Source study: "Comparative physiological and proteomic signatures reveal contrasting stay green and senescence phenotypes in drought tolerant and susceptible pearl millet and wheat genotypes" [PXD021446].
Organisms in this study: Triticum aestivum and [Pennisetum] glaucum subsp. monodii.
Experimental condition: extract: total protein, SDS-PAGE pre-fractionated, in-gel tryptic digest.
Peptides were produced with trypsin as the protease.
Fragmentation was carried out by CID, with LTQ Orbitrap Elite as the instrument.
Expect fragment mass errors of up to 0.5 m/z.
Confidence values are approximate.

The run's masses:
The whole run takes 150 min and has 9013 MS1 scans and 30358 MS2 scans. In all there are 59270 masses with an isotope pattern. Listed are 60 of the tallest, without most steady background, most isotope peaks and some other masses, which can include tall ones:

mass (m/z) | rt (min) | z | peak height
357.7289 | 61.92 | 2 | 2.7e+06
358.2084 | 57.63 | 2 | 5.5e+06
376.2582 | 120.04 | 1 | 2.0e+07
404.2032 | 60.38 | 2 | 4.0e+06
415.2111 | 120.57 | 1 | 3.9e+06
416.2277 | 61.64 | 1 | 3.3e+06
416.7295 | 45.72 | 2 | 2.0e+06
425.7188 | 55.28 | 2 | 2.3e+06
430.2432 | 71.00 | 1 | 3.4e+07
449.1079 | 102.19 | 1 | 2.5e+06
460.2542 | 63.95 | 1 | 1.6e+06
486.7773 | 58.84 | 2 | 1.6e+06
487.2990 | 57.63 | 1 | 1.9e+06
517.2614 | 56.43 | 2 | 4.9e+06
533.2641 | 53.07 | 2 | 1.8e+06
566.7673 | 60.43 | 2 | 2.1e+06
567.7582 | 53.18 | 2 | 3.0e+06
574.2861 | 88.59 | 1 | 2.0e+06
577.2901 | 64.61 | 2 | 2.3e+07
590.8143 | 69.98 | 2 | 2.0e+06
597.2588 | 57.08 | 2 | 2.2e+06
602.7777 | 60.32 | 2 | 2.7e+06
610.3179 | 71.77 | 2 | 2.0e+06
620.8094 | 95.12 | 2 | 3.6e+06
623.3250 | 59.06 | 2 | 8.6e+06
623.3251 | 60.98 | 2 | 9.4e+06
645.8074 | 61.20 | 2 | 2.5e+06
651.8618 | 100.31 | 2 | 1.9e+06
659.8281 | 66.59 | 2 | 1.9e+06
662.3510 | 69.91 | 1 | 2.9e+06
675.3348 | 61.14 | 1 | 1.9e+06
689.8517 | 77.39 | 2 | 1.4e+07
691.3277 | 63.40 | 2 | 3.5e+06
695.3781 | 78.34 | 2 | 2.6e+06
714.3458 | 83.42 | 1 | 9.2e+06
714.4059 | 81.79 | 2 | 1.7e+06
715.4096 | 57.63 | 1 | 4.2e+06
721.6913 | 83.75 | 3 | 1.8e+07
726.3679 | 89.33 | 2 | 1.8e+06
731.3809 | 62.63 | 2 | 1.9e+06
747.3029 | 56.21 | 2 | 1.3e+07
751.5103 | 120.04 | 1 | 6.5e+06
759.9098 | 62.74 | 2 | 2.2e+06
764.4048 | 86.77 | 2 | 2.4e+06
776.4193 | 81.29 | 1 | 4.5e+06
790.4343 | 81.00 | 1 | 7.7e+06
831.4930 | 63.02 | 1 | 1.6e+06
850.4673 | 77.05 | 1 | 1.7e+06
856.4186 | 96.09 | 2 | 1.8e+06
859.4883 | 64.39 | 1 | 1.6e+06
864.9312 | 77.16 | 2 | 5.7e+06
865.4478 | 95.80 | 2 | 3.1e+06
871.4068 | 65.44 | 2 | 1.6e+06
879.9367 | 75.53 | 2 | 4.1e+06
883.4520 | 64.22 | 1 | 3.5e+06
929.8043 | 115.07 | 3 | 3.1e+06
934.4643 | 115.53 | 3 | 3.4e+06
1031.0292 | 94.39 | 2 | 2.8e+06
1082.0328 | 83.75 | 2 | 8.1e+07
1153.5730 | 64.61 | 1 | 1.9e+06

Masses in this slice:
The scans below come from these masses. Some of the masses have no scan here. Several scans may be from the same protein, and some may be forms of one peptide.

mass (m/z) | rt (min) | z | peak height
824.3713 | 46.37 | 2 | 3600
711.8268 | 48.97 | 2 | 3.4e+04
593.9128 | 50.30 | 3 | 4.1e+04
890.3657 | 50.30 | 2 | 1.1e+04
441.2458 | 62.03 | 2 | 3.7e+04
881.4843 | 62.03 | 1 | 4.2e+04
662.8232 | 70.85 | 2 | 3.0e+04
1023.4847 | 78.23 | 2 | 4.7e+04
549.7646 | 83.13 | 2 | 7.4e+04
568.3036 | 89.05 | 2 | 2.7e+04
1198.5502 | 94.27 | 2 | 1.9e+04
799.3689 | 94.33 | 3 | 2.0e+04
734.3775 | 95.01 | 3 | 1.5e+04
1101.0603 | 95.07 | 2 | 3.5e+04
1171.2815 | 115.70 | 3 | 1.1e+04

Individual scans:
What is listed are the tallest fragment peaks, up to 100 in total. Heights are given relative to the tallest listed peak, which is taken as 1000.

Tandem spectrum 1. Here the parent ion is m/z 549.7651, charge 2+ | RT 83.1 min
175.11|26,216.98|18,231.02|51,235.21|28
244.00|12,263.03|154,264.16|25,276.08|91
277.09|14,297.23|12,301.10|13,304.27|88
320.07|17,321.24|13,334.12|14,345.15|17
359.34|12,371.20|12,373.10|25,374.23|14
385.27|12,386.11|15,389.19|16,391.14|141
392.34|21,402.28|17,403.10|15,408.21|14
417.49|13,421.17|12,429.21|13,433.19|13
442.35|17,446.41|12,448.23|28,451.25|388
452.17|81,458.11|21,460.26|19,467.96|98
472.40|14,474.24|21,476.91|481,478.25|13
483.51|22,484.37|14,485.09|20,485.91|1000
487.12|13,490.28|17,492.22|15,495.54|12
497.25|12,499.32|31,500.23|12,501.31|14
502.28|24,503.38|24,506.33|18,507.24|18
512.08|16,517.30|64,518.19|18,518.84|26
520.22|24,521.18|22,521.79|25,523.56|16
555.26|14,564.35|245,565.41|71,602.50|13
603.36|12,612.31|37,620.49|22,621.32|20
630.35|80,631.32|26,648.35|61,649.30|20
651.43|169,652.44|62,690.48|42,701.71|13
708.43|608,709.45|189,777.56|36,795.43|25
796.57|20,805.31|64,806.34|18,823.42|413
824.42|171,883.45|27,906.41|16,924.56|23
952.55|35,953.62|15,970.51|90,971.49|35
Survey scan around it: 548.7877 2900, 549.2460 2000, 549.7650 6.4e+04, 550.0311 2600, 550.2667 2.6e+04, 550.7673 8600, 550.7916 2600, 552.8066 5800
Matches:
- GAFDGSLFER (prob. 99%)
Peak assignments: 175.11 = y1 | 276.08 = b3 | 304.27 = y2 | 373.10 = b4-H2O | 391.14 = b4 | 448.23 = b5 | 451.25 = y3 | 452.17 = y3+i | 476.91 = y8-H2O²⁺ | 485.91 = y8²⁺ | 517.30 = b6-H2O | 518.19 = b6-H2O+i | 564.35 = y4 | 565.41 = y4+i | 630.35 = b7-H2O | 631.32 = b7-H2O+i | 648.35 = b7 | 649.30 = b7+i | 651.43 = y5 | 652.44 = y5+i | 690.48 = y6-H2O | 708.43 = y6 | 709.45 = y6+i | 795.43 = b8 | 823.42 = y7 | 824.42 = y7+i | 924.56 = b9 | 952.55 = y8-H2O | 953.62 = y8-H2O+i | 970.51 = y8 | 971.49 = y8+i

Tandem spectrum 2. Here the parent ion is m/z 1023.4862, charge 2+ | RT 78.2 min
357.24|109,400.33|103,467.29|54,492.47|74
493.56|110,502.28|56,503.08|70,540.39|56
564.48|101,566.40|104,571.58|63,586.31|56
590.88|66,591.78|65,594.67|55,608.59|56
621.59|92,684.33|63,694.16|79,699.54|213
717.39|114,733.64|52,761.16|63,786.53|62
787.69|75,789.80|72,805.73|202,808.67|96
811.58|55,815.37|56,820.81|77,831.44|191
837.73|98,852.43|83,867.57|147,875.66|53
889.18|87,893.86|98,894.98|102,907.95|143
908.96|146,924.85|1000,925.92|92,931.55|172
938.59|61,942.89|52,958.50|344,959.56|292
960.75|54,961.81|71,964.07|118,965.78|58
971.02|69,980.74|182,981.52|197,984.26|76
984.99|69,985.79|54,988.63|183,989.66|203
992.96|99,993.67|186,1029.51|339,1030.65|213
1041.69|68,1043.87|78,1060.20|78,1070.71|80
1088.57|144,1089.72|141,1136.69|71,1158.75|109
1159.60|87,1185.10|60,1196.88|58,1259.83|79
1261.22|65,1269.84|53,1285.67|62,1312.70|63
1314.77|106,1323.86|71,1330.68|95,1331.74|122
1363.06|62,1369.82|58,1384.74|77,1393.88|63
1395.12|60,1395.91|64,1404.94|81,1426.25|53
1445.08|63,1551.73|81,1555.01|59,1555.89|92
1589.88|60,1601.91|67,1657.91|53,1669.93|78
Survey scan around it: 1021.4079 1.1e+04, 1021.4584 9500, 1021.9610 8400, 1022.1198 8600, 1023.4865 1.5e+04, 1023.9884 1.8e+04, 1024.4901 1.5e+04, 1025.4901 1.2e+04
Matches:
- (+42.01)-SSSDPSLATEAPQAAVTSER (prob. 90%)
Peak assignments: 492.47 = y4 | 958.50 = y9 | 1029.51 = y10 | 1030.65 = y10+i | 1088.57 = b11 | 1158.75 = y11 | 1159.60 = y11+i | 1259.83 = y12 | 1285.67 = a13 | 1312.70 = y13-H2O | 1330.68 = y13 | 1384.74 = b14

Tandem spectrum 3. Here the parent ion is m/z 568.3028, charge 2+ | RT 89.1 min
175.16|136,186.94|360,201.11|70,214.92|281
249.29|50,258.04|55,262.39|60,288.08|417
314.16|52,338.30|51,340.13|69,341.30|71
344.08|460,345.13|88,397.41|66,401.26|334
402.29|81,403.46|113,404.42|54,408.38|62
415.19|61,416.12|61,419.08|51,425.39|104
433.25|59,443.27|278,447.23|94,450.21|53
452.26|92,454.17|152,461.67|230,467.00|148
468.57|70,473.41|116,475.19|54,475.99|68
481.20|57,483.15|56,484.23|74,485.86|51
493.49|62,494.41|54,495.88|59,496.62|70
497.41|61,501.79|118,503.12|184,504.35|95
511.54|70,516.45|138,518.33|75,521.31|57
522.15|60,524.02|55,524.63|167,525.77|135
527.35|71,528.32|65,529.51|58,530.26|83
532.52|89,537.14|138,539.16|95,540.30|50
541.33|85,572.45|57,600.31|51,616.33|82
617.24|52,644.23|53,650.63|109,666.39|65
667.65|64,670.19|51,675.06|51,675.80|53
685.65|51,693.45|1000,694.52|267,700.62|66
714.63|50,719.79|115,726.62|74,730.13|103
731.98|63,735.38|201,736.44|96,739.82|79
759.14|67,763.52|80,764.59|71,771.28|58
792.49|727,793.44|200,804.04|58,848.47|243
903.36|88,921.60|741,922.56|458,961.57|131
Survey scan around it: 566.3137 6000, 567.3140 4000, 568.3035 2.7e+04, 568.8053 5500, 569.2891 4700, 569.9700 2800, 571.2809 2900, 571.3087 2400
Matches:
- DVEVEYLLR (prob. 99%)
Peak assignments: 175.16 = y1 | 288.08 = y2 | 344.08 = b3 | 401.26 = y3 | 402.29 = y3+i | 443.27 = b4 | 572.45 = b5 | 693.45 = y5 | 694.52 = y5+i | 735.38 = b6 | 736.44 = b6+i | 792.49 = y6 | 793.44 = y6+i | 848.47 = b7 | 921.60 = y7 | 922.56 = y7+i | 961.57 = b8

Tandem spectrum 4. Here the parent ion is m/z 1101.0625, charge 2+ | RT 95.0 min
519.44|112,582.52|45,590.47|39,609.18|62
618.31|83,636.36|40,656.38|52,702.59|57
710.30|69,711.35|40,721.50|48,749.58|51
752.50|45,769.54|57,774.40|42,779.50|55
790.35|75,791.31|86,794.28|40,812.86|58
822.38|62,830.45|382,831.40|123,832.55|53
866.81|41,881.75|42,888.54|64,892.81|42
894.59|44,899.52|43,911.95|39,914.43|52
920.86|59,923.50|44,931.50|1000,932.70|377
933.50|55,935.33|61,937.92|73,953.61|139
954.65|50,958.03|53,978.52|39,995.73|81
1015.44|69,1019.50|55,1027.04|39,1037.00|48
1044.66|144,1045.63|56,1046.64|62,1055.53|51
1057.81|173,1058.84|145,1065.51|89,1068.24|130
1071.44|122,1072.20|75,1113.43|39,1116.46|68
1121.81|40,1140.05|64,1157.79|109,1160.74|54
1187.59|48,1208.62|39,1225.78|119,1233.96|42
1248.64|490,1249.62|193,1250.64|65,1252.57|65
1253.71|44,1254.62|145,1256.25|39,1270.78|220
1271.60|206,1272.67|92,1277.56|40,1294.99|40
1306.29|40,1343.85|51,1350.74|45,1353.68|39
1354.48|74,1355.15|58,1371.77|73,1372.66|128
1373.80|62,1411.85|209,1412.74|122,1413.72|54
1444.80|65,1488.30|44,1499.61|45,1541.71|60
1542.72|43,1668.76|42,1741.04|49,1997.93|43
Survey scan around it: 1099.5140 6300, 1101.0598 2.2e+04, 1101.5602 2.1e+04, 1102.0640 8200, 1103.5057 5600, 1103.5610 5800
Matches:
- LAYGGAQEYFGITPDVTTLGK (prob. 90%)
Peak assignments: 519.44 = y5 | 618.31 = y6 | 790.35 = b8 | 830.45 = y8 | 831.40 = y8+i | 931.50 = y9 | 953.61 = b9 | 954.65 = b9+i | 1044.66 = y10 | 1045.63 = y10+i | 1157.79 = b11 | 1248.64 = y12 | 1249.62 = y12+i | 1252.57 = b12-H2O | 1270.78 = b12 | 1271.60 = b12+i | 1353.68 = b13-H2O | 1371.77 = b13 | 1411.85 = y13 | 1412.74 = y13+i | 1997.93 = b19

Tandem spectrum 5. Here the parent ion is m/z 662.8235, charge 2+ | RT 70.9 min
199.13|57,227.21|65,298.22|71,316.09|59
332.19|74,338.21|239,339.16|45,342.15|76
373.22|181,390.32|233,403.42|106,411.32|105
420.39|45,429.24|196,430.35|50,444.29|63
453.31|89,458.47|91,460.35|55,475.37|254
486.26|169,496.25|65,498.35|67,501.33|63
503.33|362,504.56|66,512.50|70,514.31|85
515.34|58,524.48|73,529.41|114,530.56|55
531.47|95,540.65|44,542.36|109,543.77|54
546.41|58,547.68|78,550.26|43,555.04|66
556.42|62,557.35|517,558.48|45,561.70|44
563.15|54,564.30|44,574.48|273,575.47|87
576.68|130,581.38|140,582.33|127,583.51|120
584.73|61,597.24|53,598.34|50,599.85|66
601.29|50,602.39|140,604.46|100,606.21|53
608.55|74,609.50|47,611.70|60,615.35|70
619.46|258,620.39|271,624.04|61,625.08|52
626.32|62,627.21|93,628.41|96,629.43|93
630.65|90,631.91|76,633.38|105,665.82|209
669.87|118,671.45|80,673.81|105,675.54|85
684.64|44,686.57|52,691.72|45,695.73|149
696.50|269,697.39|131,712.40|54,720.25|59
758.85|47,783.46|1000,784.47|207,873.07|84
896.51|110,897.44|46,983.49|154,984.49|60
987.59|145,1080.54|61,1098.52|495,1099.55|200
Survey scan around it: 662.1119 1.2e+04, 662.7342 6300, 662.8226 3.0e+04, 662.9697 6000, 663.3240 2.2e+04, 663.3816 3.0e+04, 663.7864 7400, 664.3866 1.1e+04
Matches:
- LIDSLSDQDYR (prob. 99%)
Peak assignments: 227.21 = b2 | 338.21 = y2 | 342.15 = b3 | 411.32 = b4-H2O | 429.24 = b4 | 430.35 = b4+i | 453.31 = y3 | 524.48 = b5-H2O | 542.36 = b5 | 581.38 = y4 | 696.50 = y5 | 697.39 = y5+i | 783.46 = y6 | 784.47 = y6+i | 896.51 = y7 | 897.44 = y7+i | 983.49 = y8 | 984.49 = y8+i | 987.59 = b9 | 1080.54 = y9-H2O | 1098.52 = y9 | 1099.55 = y9+i

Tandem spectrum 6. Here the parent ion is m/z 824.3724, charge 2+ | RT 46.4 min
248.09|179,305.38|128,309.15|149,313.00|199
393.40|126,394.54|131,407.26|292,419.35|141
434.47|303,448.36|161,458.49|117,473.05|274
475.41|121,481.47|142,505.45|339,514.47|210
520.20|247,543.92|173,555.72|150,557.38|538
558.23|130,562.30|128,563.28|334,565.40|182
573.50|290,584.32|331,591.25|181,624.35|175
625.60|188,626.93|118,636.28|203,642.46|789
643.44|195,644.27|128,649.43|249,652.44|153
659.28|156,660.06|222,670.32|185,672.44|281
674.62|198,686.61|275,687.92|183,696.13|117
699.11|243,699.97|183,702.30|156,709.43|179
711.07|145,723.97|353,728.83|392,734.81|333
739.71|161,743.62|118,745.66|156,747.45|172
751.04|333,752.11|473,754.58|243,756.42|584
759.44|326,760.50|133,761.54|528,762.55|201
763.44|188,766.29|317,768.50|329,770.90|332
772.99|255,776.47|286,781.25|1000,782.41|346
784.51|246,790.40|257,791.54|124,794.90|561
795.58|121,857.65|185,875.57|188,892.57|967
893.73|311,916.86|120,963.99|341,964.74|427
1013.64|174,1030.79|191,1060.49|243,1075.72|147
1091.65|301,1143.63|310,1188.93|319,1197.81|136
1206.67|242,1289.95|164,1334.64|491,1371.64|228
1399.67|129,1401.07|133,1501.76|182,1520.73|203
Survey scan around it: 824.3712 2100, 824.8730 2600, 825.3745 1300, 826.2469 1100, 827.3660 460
Matches:
- (+42.01)-ASNQNQASYHAGETK (prob. 95%)
Peak assignments: 434.47 = y4 | 505.45 = y5 | 557.38 = b5 | 558.23 = b5+i | 642.46 = y6 | 643.44 = y6+i | 756.42 = b7 | 892.57 = y8 | 893.73 = y8+i | 1091.65 = y10 | 1143.63 = b10 | 1501.76 = b14

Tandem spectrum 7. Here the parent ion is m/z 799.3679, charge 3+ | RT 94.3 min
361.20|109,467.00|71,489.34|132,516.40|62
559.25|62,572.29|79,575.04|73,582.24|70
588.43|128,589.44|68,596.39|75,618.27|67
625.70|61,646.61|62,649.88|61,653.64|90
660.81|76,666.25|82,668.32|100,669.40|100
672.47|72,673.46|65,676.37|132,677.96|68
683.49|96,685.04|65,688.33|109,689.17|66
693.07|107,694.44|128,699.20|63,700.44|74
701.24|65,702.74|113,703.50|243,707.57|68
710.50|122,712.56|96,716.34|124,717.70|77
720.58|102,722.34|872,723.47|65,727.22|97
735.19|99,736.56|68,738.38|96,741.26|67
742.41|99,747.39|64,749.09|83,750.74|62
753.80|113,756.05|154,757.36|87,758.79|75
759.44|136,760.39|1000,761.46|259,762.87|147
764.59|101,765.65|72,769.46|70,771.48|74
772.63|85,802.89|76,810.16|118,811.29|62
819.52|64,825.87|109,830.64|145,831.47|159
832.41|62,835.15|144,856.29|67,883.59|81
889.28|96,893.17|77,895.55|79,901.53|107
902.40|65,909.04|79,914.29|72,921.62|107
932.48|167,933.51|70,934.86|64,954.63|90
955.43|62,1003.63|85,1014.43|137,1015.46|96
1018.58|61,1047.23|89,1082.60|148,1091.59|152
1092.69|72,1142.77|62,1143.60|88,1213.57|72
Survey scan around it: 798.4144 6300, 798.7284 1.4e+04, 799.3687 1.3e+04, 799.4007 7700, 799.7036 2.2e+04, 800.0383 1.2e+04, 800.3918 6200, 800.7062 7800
Matches:
- LTPEEMAELESYATAGDVQGER (prob. 99%)
Peak assignments: 361.20 = y3 | 489.34 = y4 | 588.43 = y5 | 688.33 = b12-H2O²⁺ | 703.50 = y6 | 742.41 = y7-H2O | 760.39 = y7 | 761.46 = y7+i | 831.47 = y8 | 832.41 = y8+i | 901.53 = b8 | 902.40 = b8+i | 932.48 = y9 | 933.51 = y9+i | 954.63 = b18²⁺ | 1003.63 = y10 | 1018.58 = b19²⁺ | 1047.23 = b20²⁺ | 1091.59 = y20²⁺ | 1143.60 = b10

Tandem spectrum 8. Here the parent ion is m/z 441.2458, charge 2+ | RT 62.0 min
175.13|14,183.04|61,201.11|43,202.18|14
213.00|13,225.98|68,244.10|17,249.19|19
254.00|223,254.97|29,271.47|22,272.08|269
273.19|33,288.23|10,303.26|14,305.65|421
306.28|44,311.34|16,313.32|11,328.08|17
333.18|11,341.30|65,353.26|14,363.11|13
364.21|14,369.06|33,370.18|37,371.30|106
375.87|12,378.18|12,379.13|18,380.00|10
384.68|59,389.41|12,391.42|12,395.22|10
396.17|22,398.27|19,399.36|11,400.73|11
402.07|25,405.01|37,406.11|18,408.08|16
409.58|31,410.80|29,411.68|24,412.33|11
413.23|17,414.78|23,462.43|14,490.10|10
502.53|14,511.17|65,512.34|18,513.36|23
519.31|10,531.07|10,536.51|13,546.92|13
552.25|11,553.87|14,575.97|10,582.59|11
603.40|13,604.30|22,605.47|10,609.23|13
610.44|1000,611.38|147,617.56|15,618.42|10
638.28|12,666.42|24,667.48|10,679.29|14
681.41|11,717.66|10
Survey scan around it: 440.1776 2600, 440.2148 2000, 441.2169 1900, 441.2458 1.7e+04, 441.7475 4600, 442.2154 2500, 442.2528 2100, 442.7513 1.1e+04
Matches:
- (+42.01)-ASAPAAVPR (prob. 99%)
Peak assignments: 183.04 = b2-H2O | 201.11 = b2 | 254.00 = b3-H2O | 272.08 = b3 or y2 | 305.65 = y6²⁺ | 369.06 = b4 | 371.30 = y3 | 511.17 = b6 | 512.34 = b6+i | 513.36 = y5 | 610.44 = y6 | 611.38 = y6+i

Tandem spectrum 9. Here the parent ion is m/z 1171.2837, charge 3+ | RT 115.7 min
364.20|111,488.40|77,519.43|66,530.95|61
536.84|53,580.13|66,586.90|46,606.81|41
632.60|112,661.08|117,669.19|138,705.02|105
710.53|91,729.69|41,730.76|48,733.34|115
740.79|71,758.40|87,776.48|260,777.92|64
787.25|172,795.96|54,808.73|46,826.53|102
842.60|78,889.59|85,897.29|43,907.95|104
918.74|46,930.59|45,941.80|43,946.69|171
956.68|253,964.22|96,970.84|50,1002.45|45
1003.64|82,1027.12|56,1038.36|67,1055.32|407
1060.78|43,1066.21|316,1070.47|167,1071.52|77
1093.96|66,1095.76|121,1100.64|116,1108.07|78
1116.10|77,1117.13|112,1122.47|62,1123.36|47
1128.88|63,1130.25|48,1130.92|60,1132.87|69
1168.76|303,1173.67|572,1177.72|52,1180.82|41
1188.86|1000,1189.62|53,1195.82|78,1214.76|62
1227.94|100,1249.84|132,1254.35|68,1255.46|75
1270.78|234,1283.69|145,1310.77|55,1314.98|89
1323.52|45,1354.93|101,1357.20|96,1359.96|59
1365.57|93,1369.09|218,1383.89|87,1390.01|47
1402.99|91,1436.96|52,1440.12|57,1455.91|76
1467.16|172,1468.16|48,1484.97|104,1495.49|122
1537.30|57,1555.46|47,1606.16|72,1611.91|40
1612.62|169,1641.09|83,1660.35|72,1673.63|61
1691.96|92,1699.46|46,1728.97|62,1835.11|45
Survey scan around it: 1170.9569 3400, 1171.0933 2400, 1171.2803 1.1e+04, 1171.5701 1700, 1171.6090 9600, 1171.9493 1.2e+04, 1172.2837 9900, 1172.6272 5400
Matches:
- LAYGGAQEYFGITPDVTTLGK(+43.01)IIGGGLPVGAYGGR (prob. 90%)
Peak assignments: 530.95 = y12²⁺ | 729.69 = y15²⁺ | 758.40 = y8-H2O or y16²⁺ | 776.48 = y8 | 889.59 = y9 | 946.69 = y10 | 1003.64 = y11 | 1060.78 = y12 | 1100.64 = b10 | 1173.67 = y13 | 1255.46 = b24²⁺ | 1270.78 = b12 | 1283.69 = b25²⁺ | 1369.09 = b27²⁺ | 1467.16 = b29²⁺ | 1495.49 = b30²⁺ | 1612.62 = b32²⁺ | 1641.09 = b33²⁺ | 1728.97 = y18

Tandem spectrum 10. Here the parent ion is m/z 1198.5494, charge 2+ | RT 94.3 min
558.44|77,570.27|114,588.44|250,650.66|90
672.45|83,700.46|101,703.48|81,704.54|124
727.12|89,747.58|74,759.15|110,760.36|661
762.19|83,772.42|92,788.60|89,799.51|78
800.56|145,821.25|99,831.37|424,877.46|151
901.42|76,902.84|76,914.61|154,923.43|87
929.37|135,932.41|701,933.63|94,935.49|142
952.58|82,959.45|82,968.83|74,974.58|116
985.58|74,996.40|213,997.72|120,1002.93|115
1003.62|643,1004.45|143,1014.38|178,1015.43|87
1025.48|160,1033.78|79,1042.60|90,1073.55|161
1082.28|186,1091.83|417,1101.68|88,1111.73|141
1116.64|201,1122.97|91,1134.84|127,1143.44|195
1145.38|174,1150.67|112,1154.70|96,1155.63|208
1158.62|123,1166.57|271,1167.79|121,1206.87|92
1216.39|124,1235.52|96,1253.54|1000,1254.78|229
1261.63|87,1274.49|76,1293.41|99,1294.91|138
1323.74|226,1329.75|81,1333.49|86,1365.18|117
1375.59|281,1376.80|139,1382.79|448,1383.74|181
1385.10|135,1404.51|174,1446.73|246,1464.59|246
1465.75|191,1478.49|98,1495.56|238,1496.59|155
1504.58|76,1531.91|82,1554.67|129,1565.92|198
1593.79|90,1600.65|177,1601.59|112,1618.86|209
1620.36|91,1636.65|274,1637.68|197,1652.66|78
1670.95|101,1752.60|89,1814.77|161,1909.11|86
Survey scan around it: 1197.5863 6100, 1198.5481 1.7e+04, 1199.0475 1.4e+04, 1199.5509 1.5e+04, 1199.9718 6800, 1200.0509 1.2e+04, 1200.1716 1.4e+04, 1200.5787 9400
Same neutral mass as scan 7, at another charge and at about the same time. Recurring here: scan 7's b10, y5, y6, y7, y8, y9, y10 and y20²⁺.
Matches:
- LTPEEMAELESYATAGDVQGER (prob. 99%)
Peak assignments: 570.27 = b5 | 588.44 = y5 | 703.48 = y6 | 760.36 = y7 | 772.42 = b7 | 831.37 = y8 | 901.42 = b8 | 932.41 = y9 | 985.58 = y10-H2O | 996.40 = b9-H2O | 1003.62 = y10 | 1004.45 = y10+i | 1014.38 = b9 | 1015.43 = b9+i | 1033.78 = y19-H2O²⁺ | 1091.83 = y20²⁺ | 1143.44 = b10 | 1166.57 = y11 | 1235.52 = y12-H2O | 1253.54 = y12 | 1375.59 = b12-H2O | 1382.79 = y13 | 1383.74 = y13+i | 1464.59 = b13 | 1465.75 = b13+i | 1495.56 = y14 | 1496.59 = y14+i | 1636.65 = b15 | 1637.68 = b15+i

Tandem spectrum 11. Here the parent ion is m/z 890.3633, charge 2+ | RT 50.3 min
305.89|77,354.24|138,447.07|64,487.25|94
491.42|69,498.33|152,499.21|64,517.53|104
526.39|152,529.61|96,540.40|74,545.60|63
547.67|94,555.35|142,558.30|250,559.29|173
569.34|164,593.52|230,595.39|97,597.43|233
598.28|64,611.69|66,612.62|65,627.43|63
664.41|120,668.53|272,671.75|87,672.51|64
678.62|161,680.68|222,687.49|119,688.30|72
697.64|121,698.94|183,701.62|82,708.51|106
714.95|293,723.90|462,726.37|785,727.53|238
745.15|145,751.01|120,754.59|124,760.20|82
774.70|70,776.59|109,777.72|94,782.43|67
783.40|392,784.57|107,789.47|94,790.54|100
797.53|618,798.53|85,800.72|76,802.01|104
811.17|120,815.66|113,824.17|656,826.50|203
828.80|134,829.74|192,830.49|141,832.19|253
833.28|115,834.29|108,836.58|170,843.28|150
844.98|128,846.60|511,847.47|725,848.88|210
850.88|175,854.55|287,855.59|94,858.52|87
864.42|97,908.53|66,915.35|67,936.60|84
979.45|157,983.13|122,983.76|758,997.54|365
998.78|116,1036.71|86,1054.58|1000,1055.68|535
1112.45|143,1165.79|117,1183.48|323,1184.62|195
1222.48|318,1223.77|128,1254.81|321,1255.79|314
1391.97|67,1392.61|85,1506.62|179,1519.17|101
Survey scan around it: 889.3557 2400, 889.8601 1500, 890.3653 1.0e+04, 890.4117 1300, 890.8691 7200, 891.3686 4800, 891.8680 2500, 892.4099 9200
Matches:
- MAADHAADAEAPAHSAED (prob. 99%)
Peak assignments: 498.33 = a5 | 526.39 = b5 | 540.40 = y5-H2O | 558.30 = y5 | 569.34 = a6 | 597.43 = b6 | 598.28 = b6+i | 668.53 = b7 | 708.51 = y7-H2O | 723.90 = b15²⁺ | 726.37 = y7 | 727.53 = y7+i | 783.40 = b8 | 784.57 = b8+i | 789.47 = y16²⁺ | 797.53 = y8 | 798.53 = y8+i | 824.17 = b17²⁺ | 836.58 = b9-H2O | 854.55 = b9 | 855.59 = b9+i | 908.53 = y9-H2O | 983.76 = b10 | 997.54 = y10 | 1054.58 = b11 | 1055.68 = b11+i | 1112.45 = y11 | 1183.48 = y12 | 1184.62 = y12+i | 1222.48 = b13 | 1254.81 = y13 | 1255.79 = y13+i | 1391.97 = y14 | 1506.62 = y15

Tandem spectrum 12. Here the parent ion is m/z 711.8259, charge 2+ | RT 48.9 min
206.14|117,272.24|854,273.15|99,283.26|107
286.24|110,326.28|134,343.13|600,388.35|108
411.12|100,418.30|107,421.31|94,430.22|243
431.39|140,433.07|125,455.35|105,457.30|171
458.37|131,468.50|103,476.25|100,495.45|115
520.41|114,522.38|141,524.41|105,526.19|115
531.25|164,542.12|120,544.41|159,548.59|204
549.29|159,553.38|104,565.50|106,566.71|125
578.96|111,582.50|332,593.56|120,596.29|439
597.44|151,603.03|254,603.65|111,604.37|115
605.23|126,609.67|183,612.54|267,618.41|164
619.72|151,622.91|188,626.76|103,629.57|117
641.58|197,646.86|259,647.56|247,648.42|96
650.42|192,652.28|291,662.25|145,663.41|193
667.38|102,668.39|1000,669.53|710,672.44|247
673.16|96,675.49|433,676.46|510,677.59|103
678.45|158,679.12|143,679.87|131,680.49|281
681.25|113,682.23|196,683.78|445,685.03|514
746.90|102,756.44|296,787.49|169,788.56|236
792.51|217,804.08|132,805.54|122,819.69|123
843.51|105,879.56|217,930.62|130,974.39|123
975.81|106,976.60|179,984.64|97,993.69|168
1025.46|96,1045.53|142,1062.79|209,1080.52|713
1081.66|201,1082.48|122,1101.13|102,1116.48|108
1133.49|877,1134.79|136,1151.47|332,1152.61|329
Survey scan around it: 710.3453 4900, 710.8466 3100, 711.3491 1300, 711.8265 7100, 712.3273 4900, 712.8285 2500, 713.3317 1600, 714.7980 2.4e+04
Matches:
- (+42.01)-SAAAGGSSSSSTSAPR (prob. 99%)
Peak assignments: 272.24 = y2 or b3 | 343.13 = y3 or b4 | 430.22 = y4 | 457.30 = b6 | 526.19 = b7-H2O | 531.25 = y5 | 544.41 = b7 | 618.41 = y6 | 792.51 = y8 | 879.56 = y9 | 1080.52 = y12 | 1081.66 = y12+i | 1133.49 = b14-H2O | 1151.47 = y13 or b14

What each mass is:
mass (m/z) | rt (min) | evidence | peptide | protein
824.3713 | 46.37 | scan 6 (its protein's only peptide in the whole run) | (+42.01)-ASNQNQASYHAGETK | Late embryogenesis abundant protein, group 3 (Q03968) (rests on one peptide)
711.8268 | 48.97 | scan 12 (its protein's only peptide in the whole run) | (+42.01)-SAAAGGSSSSSTSAPR | Zerumbone synthase (A0A9R1I253) (rests on one peptide)
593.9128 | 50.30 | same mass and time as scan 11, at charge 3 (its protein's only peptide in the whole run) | MAADHAADAEAPAHSAED | Peptidase S54 rhomboid domain-containing protein (A0A9R1JDU4) (rests on one peptide)
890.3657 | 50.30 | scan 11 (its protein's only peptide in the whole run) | MAADHAADAEAPAHSAED | Peptidase S54 rhomboid domain-containing protein (A0A9R1JDU4) (rests on one peptide)
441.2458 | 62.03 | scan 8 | (+42.01)-ASAPAAVPR | NADP-dependent oxidoreductase domain-containing protein (A0A3B6AYR2)
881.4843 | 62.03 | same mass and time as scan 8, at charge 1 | (+42.01)-ASAPAAVPR | NADP-dependent oxidoreductase domain-containing protein (A0A3B6AYR2)
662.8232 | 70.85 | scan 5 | LIDSLSDQDYR | NADP-dependent oxidoreductase domain-containing protein (A0A3B6AYR2)
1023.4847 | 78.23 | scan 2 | (+42.01)-SSSDPSLATEAPQAAVTSER | Caleosin (A0A9R1GW50)
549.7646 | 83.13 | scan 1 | GAFDGSLFER | Caleosin (A0A9R1GW50)
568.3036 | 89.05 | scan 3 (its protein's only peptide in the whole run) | DVEVEYLLR | Chorismate mutase (A0A9R1L5R4) (rests on one peptide)
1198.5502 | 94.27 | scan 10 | LTPEEMAELESYATAGDVQGER | NADP-dependent oxidoreductase domain-containing protein (A0A3B6AYR2)
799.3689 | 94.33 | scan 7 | LTPEEMAELESYATAGDVQGER | NADP-dependent oxidoreductase domain-containing protein (A0A3B6AYR2)
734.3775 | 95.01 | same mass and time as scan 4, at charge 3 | LAYGGAQEYFGITPDVTTLGK | Glutamate-1-semialdehyde 2,1-aminomutase, chloroplastic (A0A9R1MJR6)
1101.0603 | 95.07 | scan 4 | LAYGGAQEYFGITPDVTTLGK | Glutamate-1-semialdehyde 2,1-aminomutase, chloroplastic (A0A9R1MJR6)
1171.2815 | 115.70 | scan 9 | LAYGGAQEYFGITPDVTTLGK(+43.01)IIGGGLPVGAYGGR | Glutamate-1-semialdehyde 2,1-aminomutase, chloroplastic (A0A9R1MJR6)

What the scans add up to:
- Scans 1 and 2: 2 peptides of Caleosin (CFC21_062470, A0A9R1GW50, Triticum aestivum). These scans cover residues 105-124 and 318-327 of its 335 residues.
- Scans 4 and 9: 2 peptides of Glutamate-1-semialdehyde 2,1-aminomutase, chloroplastic (CFC21_109044, A0A9R1MJR6, Triticum aestivum). These scans cover residues 292-326 of its 472 residues.
- Scans 5, 7, 8 and 10: 3 peptides of NADP-dependent oxidoreductase domain-containing protein (A0A3B6AYR2, Triticum aestivum). These scans cover residues 2-10, 223-233 and 303-324 of its 346 residues.